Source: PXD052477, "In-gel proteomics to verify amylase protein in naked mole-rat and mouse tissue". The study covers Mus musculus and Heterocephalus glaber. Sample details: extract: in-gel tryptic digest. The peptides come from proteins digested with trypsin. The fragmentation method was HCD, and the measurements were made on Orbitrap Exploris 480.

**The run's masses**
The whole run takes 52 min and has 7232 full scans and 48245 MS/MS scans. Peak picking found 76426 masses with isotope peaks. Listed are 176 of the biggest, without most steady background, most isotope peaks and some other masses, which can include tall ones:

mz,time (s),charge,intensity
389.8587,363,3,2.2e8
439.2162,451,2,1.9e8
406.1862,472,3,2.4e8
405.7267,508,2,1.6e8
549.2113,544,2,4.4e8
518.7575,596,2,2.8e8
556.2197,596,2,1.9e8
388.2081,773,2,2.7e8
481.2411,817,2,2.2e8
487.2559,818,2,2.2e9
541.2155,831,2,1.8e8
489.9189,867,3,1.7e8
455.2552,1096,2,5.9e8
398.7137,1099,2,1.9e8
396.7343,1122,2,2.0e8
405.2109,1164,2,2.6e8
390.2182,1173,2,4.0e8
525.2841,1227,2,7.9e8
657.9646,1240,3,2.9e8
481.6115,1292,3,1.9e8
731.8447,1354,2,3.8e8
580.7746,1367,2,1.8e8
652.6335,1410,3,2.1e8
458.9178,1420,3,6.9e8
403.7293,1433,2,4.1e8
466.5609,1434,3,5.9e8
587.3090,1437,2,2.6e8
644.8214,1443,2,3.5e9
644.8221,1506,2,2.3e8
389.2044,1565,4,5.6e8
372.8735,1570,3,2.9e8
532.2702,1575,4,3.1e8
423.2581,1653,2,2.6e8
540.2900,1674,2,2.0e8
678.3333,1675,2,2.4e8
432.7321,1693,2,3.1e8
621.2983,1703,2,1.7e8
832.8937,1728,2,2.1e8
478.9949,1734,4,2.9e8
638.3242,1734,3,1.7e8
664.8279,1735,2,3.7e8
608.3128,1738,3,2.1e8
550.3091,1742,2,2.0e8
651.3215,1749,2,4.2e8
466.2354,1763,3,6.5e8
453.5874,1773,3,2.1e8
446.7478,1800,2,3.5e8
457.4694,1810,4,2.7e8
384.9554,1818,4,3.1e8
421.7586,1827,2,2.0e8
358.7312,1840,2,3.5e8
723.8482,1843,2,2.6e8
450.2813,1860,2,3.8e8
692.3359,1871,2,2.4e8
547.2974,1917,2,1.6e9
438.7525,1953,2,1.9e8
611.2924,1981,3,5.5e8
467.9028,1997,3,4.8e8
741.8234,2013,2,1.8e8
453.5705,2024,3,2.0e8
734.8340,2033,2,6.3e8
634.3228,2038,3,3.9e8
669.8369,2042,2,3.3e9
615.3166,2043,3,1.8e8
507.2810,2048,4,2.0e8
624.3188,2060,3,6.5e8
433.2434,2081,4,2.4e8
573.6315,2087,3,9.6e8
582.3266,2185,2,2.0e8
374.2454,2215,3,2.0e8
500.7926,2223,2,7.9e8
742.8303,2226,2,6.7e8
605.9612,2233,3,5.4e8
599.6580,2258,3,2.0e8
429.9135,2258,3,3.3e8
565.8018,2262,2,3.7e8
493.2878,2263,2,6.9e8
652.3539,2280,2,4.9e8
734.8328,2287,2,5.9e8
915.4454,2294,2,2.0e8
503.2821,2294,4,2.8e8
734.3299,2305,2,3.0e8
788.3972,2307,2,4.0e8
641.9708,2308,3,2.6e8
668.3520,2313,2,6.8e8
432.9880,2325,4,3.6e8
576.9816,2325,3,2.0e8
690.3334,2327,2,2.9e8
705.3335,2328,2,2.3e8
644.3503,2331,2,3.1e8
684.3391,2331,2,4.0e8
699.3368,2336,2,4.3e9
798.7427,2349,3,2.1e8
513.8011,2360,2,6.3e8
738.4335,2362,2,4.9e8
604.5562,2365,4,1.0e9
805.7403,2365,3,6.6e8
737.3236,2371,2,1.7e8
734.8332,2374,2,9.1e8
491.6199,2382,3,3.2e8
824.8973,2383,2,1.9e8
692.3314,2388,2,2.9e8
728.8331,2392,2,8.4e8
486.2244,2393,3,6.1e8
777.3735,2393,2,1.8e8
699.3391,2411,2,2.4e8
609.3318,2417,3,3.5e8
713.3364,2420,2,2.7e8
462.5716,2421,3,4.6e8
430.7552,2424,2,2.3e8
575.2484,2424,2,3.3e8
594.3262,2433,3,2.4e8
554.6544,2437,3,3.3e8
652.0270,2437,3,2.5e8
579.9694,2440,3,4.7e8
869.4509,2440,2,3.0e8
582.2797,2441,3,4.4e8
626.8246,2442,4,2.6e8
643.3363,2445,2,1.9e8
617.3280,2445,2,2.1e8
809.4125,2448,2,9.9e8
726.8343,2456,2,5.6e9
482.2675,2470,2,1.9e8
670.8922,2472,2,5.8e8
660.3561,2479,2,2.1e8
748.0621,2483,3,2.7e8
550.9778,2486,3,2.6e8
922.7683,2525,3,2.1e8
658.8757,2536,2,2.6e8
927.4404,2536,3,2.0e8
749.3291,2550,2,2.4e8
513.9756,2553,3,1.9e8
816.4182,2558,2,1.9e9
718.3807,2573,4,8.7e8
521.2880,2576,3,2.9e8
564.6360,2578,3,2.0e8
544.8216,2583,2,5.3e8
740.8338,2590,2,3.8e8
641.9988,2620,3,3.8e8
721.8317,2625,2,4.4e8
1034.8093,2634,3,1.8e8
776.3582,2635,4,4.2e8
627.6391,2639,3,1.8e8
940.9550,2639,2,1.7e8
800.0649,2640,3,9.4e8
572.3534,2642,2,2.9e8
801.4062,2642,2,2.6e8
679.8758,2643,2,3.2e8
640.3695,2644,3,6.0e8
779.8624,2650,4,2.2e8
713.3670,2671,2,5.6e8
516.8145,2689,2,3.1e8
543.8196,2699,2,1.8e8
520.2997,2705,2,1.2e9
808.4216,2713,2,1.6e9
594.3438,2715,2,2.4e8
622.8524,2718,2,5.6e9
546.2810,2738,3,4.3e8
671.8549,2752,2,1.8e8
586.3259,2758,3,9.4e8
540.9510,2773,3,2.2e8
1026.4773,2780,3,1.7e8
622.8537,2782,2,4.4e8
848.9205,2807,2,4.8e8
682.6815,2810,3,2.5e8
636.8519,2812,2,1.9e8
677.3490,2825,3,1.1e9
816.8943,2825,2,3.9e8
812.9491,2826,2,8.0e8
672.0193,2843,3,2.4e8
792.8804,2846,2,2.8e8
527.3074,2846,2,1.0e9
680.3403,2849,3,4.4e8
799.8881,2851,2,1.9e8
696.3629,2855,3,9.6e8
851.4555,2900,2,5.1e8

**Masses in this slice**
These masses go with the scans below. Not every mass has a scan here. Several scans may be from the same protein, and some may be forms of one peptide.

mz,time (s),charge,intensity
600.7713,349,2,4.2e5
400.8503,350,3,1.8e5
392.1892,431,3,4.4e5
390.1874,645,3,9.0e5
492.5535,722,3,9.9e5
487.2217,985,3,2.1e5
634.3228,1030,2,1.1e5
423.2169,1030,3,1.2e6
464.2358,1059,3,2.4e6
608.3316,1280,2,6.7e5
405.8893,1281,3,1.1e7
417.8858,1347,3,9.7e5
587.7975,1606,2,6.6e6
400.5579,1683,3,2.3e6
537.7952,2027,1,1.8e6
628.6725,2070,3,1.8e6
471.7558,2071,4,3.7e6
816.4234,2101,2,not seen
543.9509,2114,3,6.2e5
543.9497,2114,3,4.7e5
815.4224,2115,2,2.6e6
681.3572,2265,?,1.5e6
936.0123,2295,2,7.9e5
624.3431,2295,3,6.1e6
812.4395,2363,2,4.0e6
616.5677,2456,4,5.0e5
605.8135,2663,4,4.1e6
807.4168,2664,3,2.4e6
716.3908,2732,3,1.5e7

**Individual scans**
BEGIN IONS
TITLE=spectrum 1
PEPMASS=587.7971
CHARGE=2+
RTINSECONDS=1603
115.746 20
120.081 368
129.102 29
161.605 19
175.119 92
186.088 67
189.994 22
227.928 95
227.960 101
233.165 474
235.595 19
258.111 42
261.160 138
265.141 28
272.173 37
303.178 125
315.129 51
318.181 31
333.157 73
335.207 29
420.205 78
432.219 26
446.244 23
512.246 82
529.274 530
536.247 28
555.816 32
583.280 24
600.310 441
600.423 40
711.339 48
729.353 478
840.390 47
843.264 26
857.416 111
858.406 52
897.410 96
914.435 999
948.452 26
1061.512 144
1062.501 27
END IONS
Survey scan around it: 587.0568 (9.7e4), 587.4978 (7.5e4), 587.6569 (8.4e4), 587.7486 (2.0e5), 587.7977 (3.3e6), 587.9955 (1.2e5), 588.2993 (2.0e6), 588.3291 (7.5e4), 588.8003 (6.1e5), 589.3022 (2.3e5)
Best match: LFGQEAPEQR - 99%
Annotation: 914.435: y8+; 529.274: y4+; 729.353: y6+; 233.165: a2+; 600.310: y5+; 120.081: F immonium; 1061.512: y9+; 261.160: b2+; 303.178: y2+; 857.416: y7+; 897.410: y8-NH3+; 175.119: y1+; 512.246: y4-NH3+; 420.205: y7-H2O++; 333.157: int(FGQ); 186.088: int(GQ); 315.129: int(GQE); 711.339: y6-H2O+; 840.390: y7-NH3+; 258.111: int(QE); 318.181: b3+; 432.219: y3+; 583.280: y5-NH3+; 446.244: b4+

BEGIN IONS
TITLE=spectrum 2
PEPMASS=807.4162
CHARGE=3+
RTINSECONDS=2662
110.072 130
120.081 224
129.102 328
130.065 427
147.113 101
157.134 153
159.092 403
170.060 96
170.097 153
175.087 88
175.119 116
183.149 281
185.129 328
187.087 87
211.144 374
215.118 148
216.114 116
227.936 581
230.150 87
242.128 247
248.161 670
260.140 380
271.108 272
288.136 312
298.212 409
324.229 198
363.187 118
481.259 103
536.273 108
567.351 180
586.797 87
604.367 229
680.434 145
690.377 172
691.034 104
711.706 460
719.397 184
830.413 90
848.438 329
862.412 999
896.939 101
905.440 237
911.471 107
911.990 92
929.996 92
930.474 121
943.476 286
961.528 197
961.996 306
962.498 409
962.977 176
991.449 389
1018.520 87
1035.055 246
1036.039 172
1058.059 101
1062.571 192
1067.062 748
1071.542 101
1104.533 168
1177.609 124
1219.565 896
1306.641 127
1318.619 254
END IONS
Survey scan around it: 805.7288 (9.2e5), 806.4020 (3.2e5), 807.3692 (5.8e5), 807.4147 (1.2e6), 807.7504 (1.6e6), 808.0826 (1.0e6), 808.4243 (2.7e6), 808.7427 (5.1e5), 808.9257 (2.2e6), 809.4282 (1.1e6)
Best match: WTPIIKDIM[Oxidation]EDTIEDKLDTK - 99%
Annotation: 1067.062: y18++; 248.161: y2+; 711.706: y18+++; 962.498: y16++ 13C; 159.092: W immonium; 260.140: a2+; 848.438: y7+; 129.102: y1-H2O+; 288.136: b2+; 961.996: y16++; 1035.055: y18-CH4SO++; 905.440: y15++; 604.367: y5+; 324.229: int(PII); 961.528: y8+; 1062.571: y9+; 719.397: y6+; 567.351: int(PIIKD); 680.434: int(PIIKDI); 1306.641: y11+; 1177.609: y10+; 363.187: y3+; 481.259: y8++; 896.939: y15-NH3++; 147.113: y1+; 1058.059: y18-H2O++; 830.413: y7-H2O+; 1018.520: y17++; 230.150: y2-H2O+

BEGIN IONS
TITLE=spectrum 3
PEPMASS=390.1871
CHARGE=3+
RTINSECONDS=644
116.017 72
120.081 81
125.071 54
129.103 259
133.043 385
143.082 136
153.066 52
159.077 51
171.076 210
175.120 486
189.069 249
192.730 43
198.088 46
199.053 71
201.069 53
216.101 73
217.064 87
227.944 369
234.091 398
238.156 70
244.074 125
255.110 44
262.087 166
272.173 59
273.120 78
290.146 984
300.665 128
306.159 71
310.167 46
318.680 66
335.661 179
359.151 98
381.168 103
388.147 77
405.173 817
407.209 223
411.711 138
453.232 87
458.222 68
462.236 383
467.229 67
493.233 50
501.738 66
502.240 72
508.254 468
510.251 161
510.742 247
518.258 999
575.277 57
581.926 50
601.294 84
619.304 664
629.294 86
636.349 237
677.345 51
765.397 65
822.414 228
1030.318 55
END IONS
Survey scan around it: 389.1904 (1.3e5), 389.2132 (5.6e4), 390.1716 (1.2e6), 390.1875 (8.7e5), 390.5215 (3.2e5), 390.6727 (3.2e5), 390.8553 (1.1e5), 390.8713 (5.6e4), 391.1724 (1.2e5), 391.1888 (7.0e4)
Best match: MNTGEKTTMR - 99%
Annotation: 175.120: y1+; 508.254: y4+; 462.236: y8++; 510.742: y9-NH3++; 636.349: y5+; 822.414: y7+; 407.209: y3+; 510.251: y9-H2O++; 411.711: y7++; 453.232: y8-H2O++; 273.120: int(NTG); 306.159: y2+; 318.680: y5++; 765.397: y6+; 310.167: y5-NH3++; 255.110: int(NTG-H2O)

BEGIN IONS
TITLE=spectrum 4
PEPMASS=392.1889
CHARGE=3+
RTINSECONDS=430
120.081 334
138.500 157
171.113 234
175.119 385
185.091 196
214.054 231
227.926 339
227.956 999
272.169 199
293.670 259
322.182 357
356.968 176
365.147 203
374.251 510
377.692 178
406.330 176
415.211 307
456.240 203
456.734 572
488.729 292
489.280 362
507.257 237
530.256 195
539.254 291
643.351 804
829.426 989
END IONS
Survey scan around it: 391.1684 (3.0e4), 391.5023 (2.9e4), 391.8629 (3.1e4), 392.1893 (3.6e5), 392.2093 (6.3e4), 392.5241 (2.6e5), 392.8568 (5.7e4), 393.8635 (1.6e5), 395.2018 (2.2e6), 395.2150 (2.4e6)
Best match: PTM[Oxidation]GEGPDKAR - 99%
Annotation: 829.426: y8+; 643.351: y6+; 456.734: y9-CH4SO++; 374.251: y3+; 175.119: y1+; 489.280: y4+; 322.182: y6++; 415.211: y8++; 488.729: y9++; 539.254: y10++; 293.670: y5++; 507.257: y10-CH4SO++; 171.113: a2+; 530.256: y10-H2O++; 377.692: y7-H2O++

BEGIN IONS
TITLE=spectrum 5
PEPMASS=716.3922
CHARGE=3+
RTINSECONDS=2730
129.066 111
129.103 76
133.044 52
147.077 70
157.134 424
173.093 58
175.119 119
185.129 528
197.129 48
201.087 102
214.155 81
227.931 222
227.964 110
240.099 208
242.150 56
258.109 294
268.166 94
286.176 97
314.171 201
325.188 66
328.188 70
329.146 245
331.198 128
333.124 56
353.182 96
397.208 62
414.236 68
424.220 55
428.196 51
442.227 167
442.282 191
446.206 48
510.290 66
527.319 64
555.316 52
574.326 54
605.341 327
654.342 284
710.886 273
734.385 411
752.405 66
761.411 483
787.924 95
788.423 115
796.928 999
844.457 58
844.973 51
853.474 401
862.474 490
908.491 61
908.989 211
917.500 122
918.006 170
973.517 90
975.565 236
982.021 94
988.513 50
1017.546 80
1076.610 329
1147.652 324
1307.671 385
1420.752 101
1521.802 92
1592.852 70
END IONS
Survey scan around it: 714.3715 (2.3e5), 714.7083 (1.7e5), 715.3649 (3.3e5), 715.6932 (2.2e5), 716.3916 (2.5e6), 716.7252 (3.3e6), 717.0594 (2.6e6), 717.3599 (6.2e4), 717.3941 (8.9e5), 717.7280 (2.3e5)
Best match: LAEQIATLC[Carbamidomethyl]ATLKEYPAVR - 99%
Annotation: 796.928: y14++; 185.129: b2+; 862.474: y7+; 761.411: y13++; 157.134: a2+; 734.385: y6+; 853.474: y15++; 1307.671: y11+; 1076.610: y9+; 605.341: y5+; 1147.652: y10+; 258.109: int(EQ); 654.342: y11++; 710.886: y12++; 329.146: int(AEQ); 975.565: y8+; 908.989: y16-NH3++; 240.099: int(EQ-H2O); 314.171: b3+; 442.282: y4+; 918.006: y16++ 13C; 442.227: b4+; 917.500: y16++; 175.119: y1+; 788.423: y14-NH3++; 201.087: int(AE); 1420.752: y12+; 286.176: a3+; 787.924: y14-H2O++; 982.021: y17++; 268.166: int(PAV); 1521.802: y13+; 973.517: y17-NH3++; 214.155: int(QI-CO); 1017.546: y18++; 1592.852: y14+; 414.236: a4+; 752.405: y13-H2O++; 527.319: a5+; 908.491: y16-H2O++; 173.093: int(AT); 844.457: y7-H2O+; 333.124: int(C[Carbamidomethyl]AT); 242.150: int(QI); 424.220: b4-H2O+; 574.326: y10++; 555.316: b5+; 133.044: C(cam) immonium; 446.206: int(ATLC[Carbamidomethyl])

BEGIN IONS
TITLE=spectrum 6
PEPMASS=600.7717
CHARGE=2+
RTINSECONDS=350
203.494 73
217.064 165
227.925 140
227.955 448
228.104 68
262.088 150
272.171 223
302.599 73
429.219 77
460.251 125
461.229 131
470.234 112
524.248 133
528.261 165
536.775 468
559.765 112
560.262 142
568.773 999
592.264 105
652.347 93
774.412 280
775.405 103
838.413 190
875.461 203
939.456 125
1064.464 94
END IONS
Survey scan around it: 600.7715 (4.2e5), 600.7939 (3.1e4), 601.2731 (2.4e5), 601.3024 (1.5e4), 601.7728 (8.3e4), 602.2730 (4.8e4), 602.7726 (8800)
Best match: M[Oxidation]NTGEKTTM[Oxidation]R - 90%
Annotation: 568.773: prec-CH4SO++; 774.412: y7-CH4SO+; 875.461: y8-CH4SO+; 838.413: y7+; 262.088: b2+; 524.248: y4+; 461.229: y8-H2O++; 460.251: y4-CH4SO+; 939.456: y8+; 470.234: y8++; 592.264: prec-NH3++; 652.347: y5+

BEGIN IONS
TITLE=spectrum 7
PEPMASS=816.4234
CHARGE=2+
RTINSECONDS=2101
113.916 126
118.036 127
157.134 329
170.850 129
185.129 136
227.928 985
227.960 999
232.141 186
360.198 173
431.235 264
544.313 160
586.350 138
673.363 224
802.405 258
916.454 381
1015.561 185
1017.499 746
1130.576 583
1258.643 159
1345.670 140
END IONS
Best match: ALTSQLTNEELAQGR as its M+1 isotope - 99%
Annotation: 1017.499: y9+; 1130.576: y10+; 916.454: y8+; 157.134: a2+; 431.235: y4+; 802.405: y7+; 673.363: y6+; 232.141: y2+; 360.198: y3+; 544.313: y5+; 1258.643: y11+; 1345.670: y12+; 185.129: b2+

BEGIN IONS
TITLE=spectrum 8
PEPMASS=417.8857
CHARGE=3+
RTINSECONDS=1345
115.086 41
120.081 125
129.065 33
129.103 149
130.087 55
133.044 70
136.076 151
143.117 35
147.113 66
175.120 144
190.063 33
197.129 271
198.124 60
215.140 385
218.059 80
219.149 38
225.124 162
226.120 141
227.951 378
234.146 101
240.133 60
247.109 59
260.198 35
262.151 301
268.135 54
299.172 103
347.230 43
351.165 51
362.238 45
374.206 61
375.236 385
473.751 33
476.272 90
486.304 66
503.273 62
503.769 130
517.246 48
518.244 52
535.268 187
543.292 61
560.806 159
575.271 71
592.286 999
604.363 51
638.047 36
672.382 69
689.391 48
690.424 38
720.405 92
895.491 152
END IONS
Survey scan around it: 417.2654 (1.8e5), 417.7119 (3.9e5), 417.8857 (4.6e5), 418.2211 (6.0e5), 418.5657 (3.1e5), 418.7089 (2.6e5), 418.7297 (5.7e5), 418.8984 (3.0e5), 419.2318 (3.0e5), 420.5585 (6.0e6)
Best match: MPQYQKELSK - 99%
Annotation: 560.806: y9++; 895.491: y7+; 136.076: Y immonium; 129.103: y1-H2O+; 503.769: y8-NH3++; 234.146: y2+; 476.272: y4+; 147.113: y1+; 503.273: y8-H2O++; 374.206: y9+++; 130.087: y1-NH3+; 604.363: y5+; 347.230: y3+

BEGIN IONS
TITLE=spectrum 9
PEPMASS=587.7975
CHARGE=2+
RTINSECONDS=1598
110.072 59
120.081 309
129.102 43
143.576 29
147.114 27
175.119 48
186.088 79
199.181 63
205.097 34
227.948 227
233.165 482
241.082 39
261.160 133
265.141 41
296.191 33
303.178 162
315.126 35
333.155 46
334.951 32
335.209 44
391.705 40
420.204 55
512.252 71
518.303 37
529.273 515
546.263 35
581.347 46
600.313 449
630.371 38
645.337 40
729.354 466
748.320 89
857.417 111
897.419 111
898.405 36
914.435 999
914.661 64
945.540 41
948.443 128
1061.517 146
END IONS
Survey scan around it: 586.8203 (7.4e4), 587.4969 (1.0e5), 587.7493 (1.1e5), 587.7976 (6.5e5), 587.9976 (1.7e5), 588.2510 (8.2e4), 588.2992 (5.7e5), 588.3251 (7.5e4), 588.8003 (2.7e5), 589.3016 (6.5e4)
Same precursor as scan 1 and at about the same time. Recurring here: that scan's y1+, y2+, y4+, y5+, y6+, y7+, y8+ and y9+.
Best match: LFGQEAPEQR - 99%
Annotation: 914.435: y8+; 529.273: y4+; 233.165: a2+; 729.354: y6+; 600.313: y5+; 120.081: F immonium; 303.178: y2+; 1061.517: y9+; 261.160: b2+; 857.417: y7+; 897.419: y8-NH3+; 186.088: int(GQ); 512.252: y4-NH3+; 420.204: y7-H2O++; 175.119: y1+; 333.155: int(FGQ); 205.097: int(FG)

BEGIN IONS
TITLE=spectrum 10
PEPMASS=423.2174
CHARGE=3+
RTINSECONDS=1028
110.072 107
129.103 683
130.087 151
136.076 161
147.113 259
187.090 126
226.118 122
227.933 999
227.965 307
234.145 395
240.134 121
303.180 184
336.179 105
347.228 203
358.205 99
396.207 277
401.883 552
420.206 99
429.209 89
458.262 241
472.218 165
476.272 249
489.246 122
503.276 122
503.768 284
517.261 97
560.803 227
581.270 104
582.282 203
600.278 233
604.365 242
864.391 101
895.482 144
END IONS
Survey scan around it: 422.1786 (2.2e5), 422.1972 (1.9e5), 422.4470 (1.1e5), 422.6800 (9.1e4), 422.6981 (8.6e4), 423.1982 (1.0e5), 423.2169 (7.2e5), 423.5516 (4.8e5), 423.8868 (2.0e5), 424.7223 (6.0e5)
Compared with scan 8, the neutral mass is about 16.00 Da heavier. Recurring here: scan 8's y1+, y2+, y3+, y4+, y5+, y7+ and y9++.
Best match: M[Oxidation]PQYQKELSK - 99%
Annotation: 129.103: y1-H2O+; 401.883: prec-CH4SO+++; 234.145: y2+; 503.768: y8-NH3++; 147.113: y1+; 476.272: y4+; 604.365: y5+; 458.262: y4-H2O+; 600.278: b5-CH4SO+; 560.803: y9++; 347.228: y3+; 472.218: b4-CH4SO+; 136.076: Y immonium; 130.087: y1-NH3+; 895.482: y7+; 503.276: y8-H2O++; 358.205: y6-NH3++

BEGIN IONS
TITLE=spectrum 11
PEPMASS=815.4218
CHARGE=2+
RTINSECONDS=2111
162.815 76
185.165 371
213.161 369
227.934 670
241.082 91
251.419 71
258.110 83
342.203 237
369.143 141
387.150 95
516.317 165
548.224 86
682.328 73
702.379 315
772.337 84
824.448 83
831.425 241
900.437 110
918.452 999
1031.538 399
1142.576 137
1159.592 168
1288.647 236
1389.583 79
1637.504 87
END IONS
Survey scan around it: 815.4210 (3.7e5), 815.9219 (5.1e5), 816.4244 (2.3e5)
Best match: VLEEQISEGEQQLK - 99%
Annotation: 918.452: y8+; 1031.538: y9+; 185.165: a2+; 213.161: b2+; 702.379: y6+; 831.425: y7+; 342.203: b3+; 1288.647: y11+; 1159.592: y10+; 516.317: y4+; 369.143: int(EEQ-H2O); 1142.576: y10-NH3+; 900.437: y8-H2O+; 387.150: int(EEQ); 258.110: int(EQ)

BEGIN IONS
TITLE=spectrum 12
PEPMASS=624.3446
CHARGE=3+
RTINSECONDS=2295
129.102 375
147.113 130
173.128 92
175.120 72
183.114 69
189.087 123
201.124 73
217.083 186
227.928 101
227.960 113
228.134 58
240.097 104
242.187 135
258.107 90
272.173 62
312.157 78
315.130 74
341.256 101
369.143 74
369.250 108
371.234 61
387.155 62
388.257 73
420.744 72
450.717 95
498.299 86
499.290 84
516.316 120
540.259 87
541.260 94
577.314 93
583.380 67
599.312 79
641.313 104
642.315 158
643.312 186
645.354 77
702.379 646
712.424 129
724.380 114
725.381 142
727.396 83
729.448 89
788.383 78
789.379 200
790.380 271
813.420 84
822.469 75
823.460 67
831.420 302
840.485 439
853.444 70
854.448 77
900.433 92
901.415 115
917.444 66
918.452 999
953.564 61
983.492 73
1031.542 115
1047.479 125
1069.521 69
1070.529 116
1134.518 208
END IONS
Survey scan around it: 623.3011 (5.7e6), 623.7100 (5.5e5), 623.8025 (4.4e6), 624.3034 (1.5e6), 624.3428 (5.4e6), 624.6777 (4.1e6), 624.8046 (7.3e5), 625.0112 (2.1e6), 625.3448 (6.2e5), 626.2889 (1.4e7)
Against scan 11, this peptide measures about 241.18 Da heavier. The peaks in common include scan 11's y4+, y6+, y7+, y8+ and y9+. Shifted by that mass: that scan's b3+ to 583.380 (b5+ here).
Best match: IKVLEEQISEGEQQLK - 99%
Annotation: 918.452: y8+; 702.379: y6+; 840.485: b7+; 129.102: y1-H2O+; 831.420: y7+; 217.083: int(SE); 242.187: b2+; 147.113: y1+; 712.424: b6+; 189.087: int(SE-CO); 516.316: y4+; 1031.542: y9+; 901.415: y8-NH3+; 240.097: int(EQ-H2O); 341.256: b3+; 450.717: y8-H2O++; 173.128: int(IS-CO); 900.433: y8-H2O+; 258.107: int(EQ); 813.420: y7-H2O+; 499.290: y4-NH3+; 854.448: b15-NH3++; 645.354: y5+; 822.469: b7-H2O+; 315.130: int(GEQ); 201.124: int(IS); 388.257: y3+; 420.744: b7++; 183.114: int(IS-H2O); 823.460: b7-NH3+; 583.380: b5+; 953.564: b8+; 371.234: y3-NH3+

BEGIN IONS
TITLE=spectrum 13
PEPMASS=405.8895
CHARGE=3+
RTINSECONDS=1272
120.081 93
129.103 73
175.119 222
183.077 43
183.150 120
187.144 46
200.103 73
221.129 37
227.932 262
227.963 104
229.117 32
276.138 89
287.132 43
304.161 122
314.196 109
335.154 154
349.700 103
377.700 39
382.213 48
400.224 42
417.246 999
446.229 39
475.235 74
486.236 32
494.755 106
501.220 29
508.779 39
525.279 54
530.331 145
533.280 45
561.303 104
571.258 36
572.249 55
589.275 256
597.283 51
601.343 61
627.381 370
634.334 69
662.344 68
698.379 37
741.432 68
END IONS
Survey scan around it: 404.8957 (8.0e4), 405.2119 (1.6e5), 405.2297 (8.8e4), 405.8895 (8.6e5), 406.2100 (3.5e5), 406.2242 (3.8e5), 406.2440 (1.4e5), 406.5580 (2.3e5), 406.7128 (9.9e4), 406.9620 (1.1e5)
Best match: AQM[Oxidation]KNPILER - 99%
Annotation: 417.246: y3+; 627.381: y5+; 589.275: b5+; 175.119: y1+; 335.154: b6-NH3++; 530.331: y4+; 304.161: y2+; 314.196: y5++; 276.138: int(M[Oxidation]K); 475.235: b4+; 200.103: b2+; 741.432: y6+; 572.249: b5-NH3+; 525.279: b5-CH4SO+; 382.213: y9+++; 183.077: b2-NH3+; 287.132: y2-NH3+; 400.224: y3-NH3+; 508.779: y8++; 571.258: b5-H2O+; 229.117: b4-H2O++

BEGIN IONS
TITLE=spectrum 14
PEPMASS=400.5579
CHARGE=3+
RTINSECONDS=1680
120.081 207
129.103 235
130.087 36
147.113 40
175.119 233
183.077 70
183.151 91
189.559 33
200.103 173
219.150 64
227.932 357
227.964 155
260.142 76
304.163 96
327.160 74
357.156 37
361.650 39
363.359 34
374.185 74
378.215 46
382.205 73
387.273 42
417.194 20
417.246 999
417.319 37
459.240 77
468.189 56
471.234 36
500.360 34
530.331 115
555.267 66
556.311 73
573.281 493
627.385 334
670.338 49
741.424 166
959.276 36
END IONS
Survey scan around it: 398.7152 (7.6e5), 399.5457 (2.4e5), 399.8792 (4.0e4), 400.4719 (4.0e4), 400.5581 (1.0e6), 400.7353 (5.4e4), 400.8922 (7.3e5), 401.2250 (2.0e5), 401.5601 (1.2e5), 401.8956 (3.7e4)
Compared with scan 13, this peptide measures about 15.99 Da lighter. Shared peaks include that scan's b2+, y1+, y2+, y3+, y4+, y5+ and y6+. Shifted by that mass: scan 13's b4+ to 459.240, b5+ to 573.281.
Best match: AQMKNPILER - 99%
Annotation: 417.246: y3+; 573.281: b5+; 627.385: y5+; 175.119: y1+; 200.103: b2+; 741.424: y6+; 530.331: y4+; 304.163: y2+; 459.240: b4+; 260.142: int(MK); 327.160: b6-NH3++; 374.185: int(MKN); 183.077: b2-NH3+; 555.267: b5-H2O+; 670.338: b6+

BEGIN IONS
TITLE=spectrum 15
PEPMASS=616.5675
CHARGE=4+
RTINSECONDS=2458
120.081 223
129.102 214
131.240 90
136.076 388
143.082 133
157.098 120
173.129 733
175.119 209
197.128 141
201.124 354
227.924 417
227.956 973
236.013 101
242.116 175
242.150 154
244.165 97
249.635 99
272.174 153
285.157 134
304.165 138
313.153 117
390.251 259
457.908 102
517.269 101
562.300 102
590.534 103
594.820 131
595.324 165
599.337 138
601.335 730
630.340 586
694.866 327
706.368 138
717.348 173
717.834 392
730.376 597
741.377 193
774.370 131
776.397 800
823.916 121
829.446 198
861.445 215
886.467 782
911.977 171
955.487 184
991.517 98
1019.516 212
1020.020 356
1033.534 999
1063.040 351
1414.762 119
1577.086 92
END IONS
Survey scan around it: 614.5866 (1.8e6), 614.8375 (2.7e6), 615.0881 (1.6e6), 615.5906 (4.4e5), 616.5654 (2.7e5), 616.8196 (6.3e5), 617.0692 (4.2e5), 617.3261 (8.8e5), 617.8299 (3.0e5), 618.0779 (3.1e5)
Best match: AAVPSGASTGIYEALELRDGDKSR - 99%
Annotation: 776.397: y13++; 630.340: y11++; 136.076: Y immonium; 1020.020: y19++ 13C; 1063.040: y20++; 694.866: y12++; 390.251: y3+; 861.445: y15++; 1019.516: y19++; 175.119: y1+; 741.377: y21+++; 955.487: y17++; 242.116: int(PSG); 911.977: y16++; 595.324: y10++ 13C; 242.150: b3+; 143.082: b2+; 594.820: y10++; 823.916: y14-H2O++; 313.153: int(PSGA); 562.300: y5+
Apparently also in the isolation window: TVFGVEPDLTR (2+), giving 201.124: b2+; 601.335: y5+; 730.376: b7+; 829.446: y7+; 886.467: y8+; 1033.534: y9+

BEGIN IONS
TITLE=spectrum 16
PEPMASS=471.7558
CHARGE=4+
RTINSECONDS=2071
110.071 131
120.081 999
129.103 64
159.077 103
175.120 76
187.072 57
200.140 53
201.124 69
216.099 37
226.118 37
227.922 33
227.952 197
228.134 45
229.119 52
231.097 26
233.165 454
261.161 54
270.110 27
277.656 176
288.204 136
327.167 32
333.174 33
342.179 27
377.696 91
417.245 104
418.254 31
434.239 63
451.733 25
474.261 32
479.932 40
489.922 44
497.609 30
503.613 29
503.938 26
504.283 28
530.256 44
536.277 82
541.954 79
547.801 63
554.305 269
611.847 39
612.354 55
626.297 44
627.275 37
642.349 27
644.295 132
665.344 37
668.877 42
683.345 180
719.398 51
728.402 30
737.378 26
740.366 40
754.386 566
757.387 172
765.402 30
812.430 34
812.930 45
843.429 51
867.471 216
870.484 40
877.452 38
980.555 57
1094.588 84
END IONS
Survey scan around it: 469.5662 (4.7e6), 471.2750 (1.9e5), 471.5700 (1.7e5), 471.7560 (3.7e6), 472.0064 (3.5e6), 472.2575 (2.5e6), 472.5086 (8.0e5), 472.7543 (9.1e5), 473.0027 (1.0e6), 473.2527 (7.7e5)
Best match: FIDATNKNIIAEHEIR - 99%
Annotation: 120.081: F immonium; 754.386: y6+; 233.165: a2+; 554.305: y4+; 867.471: y7+; 683.345: y5+; 277.656: y4++; 288.204: y2+; 110.071: H immonium; 417.245: y3+; 159.077: int(DA-CO); 377.696: y6++; 1094.588: y9+; 541.954: y14+++; 175.120: y1+; 201.124: int(ID-CO); 547.801: y9++; 434.239: y7++; 187.072: int(DA); 980.555: y8+; 612.354: y10++ 13C; 261.161: b2+; 200.140: int(NI-CO); 229.119: int(ID); 719.398: y12++; 812.930: y14++ 13C; 228.134: int(NI); 530.256: b5-H2O+; 489.922: b13+++; 668.877: y11++; 479.932: y12+++; 611.847: y10++; 665.344: y5-H2O+; 216.099: int(TN); 812.430: y14++; 333.174: y5-H2O++; 503.613: y13+++; 342.179: y5++

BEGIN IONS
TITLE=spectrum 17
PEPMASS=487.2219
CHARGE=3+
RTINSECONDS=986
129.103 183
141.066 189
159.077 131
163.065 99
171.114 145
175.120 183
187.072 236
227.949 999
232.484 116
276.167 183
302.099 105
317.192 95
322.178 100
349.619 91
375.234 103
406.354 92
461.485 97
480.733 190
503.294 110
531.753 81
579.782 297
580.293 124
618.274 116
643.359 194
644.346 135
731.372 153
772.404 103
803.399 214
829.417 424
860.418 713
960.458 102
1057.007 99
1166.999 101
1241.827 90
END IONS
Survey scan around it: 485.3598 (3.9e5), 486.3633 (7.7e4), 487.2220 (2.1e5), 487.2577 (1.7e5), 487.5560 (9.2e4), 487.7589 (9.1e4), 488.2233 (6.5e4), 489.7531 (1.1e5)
Relative to scan 4, this peptide measures about 285.10 Da heavier. The peaks in common include scan 4's y1+, y6+, y6++ and y8+.
Best match: ADDPTMGEGPDKAR - 99%
Annotation: 829.417: y8+; 579.782: y11++; 187.072: b2+; 643.359: y6+; 480.733: y9++; 175.120: y1+; 159.077: a2+; 302.099: b3+; 960.458: y9+; 322.178: y6++

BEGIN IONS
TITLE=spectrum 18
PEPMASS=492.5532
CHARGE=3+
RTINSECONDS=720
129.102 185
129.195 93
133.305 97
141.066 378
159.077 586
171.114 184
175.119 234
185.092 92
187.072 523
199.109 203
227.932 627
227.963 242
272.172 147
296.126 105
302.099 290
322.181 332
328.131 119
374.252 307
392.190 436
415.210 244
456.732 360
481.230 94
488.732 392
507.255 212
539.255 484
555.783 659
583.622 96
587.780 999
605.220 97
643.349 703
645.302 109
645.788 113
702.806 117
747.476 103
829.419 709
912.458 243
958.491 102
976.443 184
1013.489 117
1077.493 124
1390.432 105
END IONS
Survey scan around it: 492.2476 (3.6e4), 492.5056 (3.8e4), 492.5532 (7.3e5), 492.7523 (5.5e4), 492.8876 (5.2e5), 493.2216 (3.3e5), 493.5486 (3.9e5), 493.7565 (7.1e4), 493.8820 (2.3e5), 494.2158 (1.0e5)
Against scan 17, the neutral mass is about 15.99 Da heavier. The peaks in common include scan 17's b2+, b3+, y1+, y6+, y6++ and y8+. Moved by the same mass, divided by the ion's charge: scan 17's y9+ to 976.443, y9++ to 488.732, y11++ to 587.780.
Best match: ADDPTM[Oxidation]GEGPDKAR - 99%
Annotation: 587.780: y11++; 829.419: y8+; 643.349: y6+; 555.783: y11-CH4SO++; 159.077: a2+; 187.072: b2+; 539.255: y10++; 392.190: y11+++; 488.732: y9++; 456.732: y9-CH4SO++; 322.181: y6++; 374.252: y3+; 302.099: b3+; 415.210: y8++; 912.458: y9-CH4SO+; 175.119: y1+; 507.255: y10-CH4SO++; 199.109: int(PT); 171.114: int(PT-CO); 976.443: y9+; 1077.493: y10+; 702.806: y13++; 645.302: y12++

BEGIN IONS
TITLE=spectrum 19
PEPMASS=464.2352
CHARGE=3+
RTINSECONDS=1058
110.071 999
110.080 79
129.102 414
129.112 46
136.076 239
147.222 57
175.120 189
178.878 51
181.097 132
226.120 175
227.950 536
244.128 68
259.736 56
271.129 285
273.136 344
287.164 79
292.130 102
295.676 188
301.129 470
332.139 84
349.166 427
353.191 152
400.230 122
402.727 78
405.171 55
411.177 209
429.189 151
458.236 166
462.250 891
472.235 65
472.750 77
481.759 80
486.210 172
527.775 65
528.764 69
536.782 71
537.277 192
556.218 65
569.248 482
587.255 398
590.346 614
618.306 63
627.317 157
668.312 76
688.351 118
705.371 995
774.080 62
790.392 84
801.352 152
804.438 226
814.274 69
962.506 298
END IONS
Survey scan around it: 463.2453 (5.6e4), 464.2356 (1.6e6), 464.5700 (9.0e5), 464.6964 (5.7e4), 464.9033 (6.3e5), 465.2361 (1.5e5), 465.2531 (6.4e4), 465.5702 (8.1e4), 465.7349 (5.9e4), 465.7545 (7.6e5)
Best match: HYQGTVDKLC[Propionamide]R - 90%
Annotation: 110.071: H immonium; 705.371: y5+; 462.250: y3+; 590.346: y4+; 569.248: b5-H2O+; 301.129: b2+; 349.166: y2+; 587.255: b5+; 273.136: a2+; 962.506: y8+; 136.076: Y immonium; 804.438: y6+; 411.177: b3-H2O+; 537.277: y9-NH3++; 175.120: y1+; 295.676: y4++; 486.210: b4+; 458.236: prec-H2O+++; 627.317: y10++; 353.191: y5++; 801.352: b7+; 429.189: b3+; 688.351: y5-NH3+; 292.130: int(YQ); 332.139: y2-NH3+; 481.759: y8++; 287.164: y4-NH3++; 402.727: y6++; 472.750: y8-H2O++; 668.312: b6-H2O+; 536.782: y9-H2O++; 244.128: int(DK); 618.306: y10-H2O++; 129.112: R immonium

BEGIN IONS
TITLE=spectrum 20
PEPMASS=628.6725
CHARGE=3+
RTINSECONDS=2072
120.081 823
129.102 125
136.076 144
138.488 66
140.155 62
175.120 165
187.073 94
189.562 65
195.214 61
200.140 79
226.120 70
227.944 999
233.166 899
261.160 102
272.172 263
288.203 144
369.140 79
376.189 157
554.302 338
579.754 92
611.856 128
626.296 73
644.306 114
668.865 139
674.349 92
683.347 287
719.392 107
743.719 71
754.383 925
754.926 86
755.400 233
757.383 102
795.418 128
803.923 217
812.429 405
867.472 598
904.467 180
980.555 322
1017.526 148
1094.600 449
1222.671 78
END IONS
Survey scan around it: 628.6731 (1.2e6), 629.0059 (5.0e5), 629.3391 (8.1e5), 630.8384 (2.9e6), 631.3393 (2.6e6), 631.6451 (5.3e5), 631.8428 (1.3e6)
The same neutral mass as scan 16, in a different charge state and at about the same time. Recurring here: that scan's y6+, y7+, y8+, y9+, y10++, y11++, y12++ and y14++.
Best match: FIDATNKNIIAEHEIR - 99%
Annotation: 754.383: y6+; 233.166: a2+; 120.081: F immonium; 867.472: y7+; 1094.600: y9+; 812.429: y14++; 554.302: y4+; 980.555: y8+; 683.347: y5+; 803.923: y14-NH3++; 904.467: b8+; 175.120: y1+; 376.189: b3+; 1017.526: b9+; 288.203: y2+; 668.865: y11++; 611.856: y10++; 644.306: b6-H2O+; 719.392: y12++; 261.160: b2+; 187.073: int(DA); 754.926: y13++; 1222.671: y10+

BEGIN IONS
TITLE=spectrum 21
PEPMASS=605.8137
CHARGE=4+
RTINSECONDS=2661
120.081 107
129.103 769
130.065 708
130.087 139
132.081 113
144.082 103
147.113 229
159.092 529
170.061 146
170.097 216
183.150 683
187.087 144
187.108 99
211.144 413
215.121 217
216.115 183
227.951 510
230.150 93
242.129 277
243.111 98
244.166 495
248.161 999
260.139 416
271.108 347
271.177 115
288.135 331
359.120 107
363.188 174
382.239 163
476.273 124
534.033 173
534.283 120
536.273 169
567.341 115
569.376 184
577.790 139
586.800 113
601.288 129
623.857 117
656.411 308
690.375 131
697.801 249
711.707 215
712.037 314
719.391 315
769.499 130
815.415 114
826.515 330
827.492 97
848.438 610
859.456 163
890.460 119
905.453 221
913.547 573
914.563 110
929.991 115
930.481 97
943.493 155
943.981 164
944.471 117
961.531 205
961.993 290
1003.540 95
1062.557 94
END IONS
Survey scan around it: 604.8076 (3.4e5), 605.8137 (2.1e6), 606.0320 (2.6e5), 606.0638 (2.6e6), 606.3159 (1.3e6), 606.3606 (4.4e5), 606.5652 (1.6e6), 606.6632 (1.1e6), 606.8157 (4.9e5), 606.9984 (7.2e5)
The same neutral mass as scan 2, at another charge and at about the same time. The peaks in common include scan 2's y3+, y6+, y7+, y8+, y9+, y15++, y16++ and y18+++.
Best match: WTPIIKDIM[Oxidation]EDTIEDKLDTK - 99%
Annotation: 248.161: y2+; 129.103: y1-H2O+; 848.438: y7+; 159.092: W immonium; 260.139: a2+; 288.135: b2+; 719.391: y6+; 712.037: y18+++ 13C; 961.993: y16++; 147.113: y1+; 905.453: y15++; 711.707: y18+++; 961.531: y8+; 363.188: y3+; 534.033: y18++++; 130.087: y1-NH3+; 476.273: y4+; 534.283: y18++++ 13C; 929.991: y16-CH4SO++; 1062.557: y9+; 230.150: y2-H2O+

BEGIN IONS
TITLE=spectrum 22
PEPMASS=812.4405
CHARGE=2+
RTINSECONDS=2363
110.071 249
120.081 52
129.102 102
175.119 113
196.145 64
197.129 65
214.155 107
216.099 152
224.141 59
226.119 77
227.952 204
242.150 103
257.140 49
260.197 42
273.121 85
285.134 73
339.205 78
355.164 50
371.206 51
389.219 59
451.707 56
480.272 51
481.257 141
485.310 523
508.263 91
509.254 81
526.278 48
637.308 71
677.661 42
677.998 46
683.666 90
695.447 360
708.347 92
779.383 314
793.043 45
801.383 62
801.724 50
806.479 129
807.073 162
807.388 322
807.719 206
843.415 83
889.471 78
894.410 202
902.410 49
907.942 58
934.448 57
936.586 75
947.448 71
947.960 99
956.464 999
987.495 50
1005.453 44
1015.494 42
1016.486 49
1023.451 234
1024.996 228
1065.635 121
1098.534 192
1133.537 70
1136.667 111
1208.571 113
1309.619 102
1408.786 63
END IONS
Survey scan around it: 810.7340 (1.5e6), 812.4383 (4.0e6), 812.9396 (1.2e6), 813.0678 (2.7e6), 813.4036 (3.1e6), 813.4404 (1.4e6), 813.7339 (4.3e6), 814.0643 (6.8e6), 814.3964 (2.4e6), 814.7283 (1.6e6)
Best match: SQGSQAELQPLPQLK - 99%
Annotation: 485.310: y4+; 695.447: y6+; 216.099: b2+; 806.479: y7-NH3+; 1065.635: y9+; 1136.667: y10+; 129.102: y1-H2O+; 273.121: b3+; 339.205: int(LQP); 936.586: y8+; 1408.786: y13+; 801.383: b8+; 260.197: y2+

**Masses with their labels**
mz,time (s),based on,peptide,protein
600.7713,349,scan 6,M[Oxidation]NTGEKTTM[Oxidation]R,Stxbp1
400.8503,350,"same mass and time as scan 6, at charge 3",M[Oxidation]NTGEKTTM[Oxidation]R,Stxbp1
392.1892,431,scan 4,PTM[Oxidation]GEGPDKAR,Stxbp1
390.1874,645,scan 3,MNTGEKTTMR,Stxbp1
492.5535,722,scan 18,ADDPTM[Oxidation]GEGPDKAR,Stxbp1
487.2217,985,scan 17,ADDPTMGEGPDKAR,Stxbp1
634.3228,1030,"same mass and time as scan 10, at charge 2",M[Oxidation]PQYQKELSK,Stxbp1
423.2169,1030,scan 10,M[Oxidation]PQYQKELSK,Stxbp1
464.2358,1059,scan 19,HYQGTVDKLC[Propionamide]R,Stxbp1
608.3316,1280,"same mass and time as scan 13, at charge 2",AQM[Oxidation]KNPILER,Stxbp1
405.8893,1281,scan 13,AQM[Oxidation]KNPILER,Stxbp1
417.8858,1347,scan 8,MPQYQKELSK,Stxbp1
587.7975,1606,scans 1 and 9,LFGQEAPEQR,Snx4
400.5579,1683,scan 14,AQMKNPILER,Stxbp1
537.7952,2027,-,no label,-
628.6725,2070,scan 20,FIDATNKNIIAEHEIR,Ankyrin repeat and sterile alpha motif domain-containing protein 1B (G5BBH5)
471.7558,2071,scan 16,FIDATNKNIIAEHEIR,Ankyrin repeat and sterile alpha motif domain-containing protein 1B (G5BBH5)
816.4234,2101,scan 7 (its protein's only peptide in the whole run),ALTSQLTNEELAQGR as its M+1 isotope,Me2 (rests on one peptide)
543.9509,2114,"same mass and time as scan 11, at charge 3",VLEEQISEGEQQLK,Snx4
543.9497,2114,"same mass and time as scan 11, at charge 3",VLEEQISEGEQQLK,Snx4
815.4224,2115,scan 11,VLEEQISEGEQQLK,Snx4
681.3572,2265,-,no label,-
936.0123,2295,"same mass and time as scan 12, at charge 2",IKVLEEQISEGEQQLK,Snx4
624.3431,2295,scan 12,IKVLEEQISEGEQQLK,Snx4
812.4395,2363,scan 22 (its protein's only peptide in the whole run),SQGSQAELQPLPQLK,Ppp2r5a (rests on one peptide)
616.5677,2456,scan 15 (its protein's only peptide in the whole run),AAVPSGASTGIYEALELRDGDKSR,Eno3 (rests on one peptide)
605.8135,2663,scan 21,WTPIIKDIM[Oxidation]EDTIEDKLDTK,Stxbp1
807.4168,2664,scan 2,WTPIIKDIM[Oxidation]EDTIEDKLDTK,Stxbp1
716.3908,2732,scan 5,LAEQIATLC[Carbamidomethyl]ATLKEYPAVR,Stxbp1

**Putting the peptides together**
- Scans 1, 9, 11 and 12: 3 peptides of Sorting nexin-4 (Snx4, G5AQ78, Heterocephalus glaber). These scans cover residues 362-371 and 375-390 of its 450 residues.
- Scans 2, 3, 4, 5, 6, 8, 10, 13, 14, 17, 18, 19 and 21: 8 peptides of Syntaxin-binding protein 1 (Stxbp1, O08599, Mus musculus). These scans cover residues 162-190, 214-227, 316-325, 334-343, 357-367 and 478-497 of its 594 residues.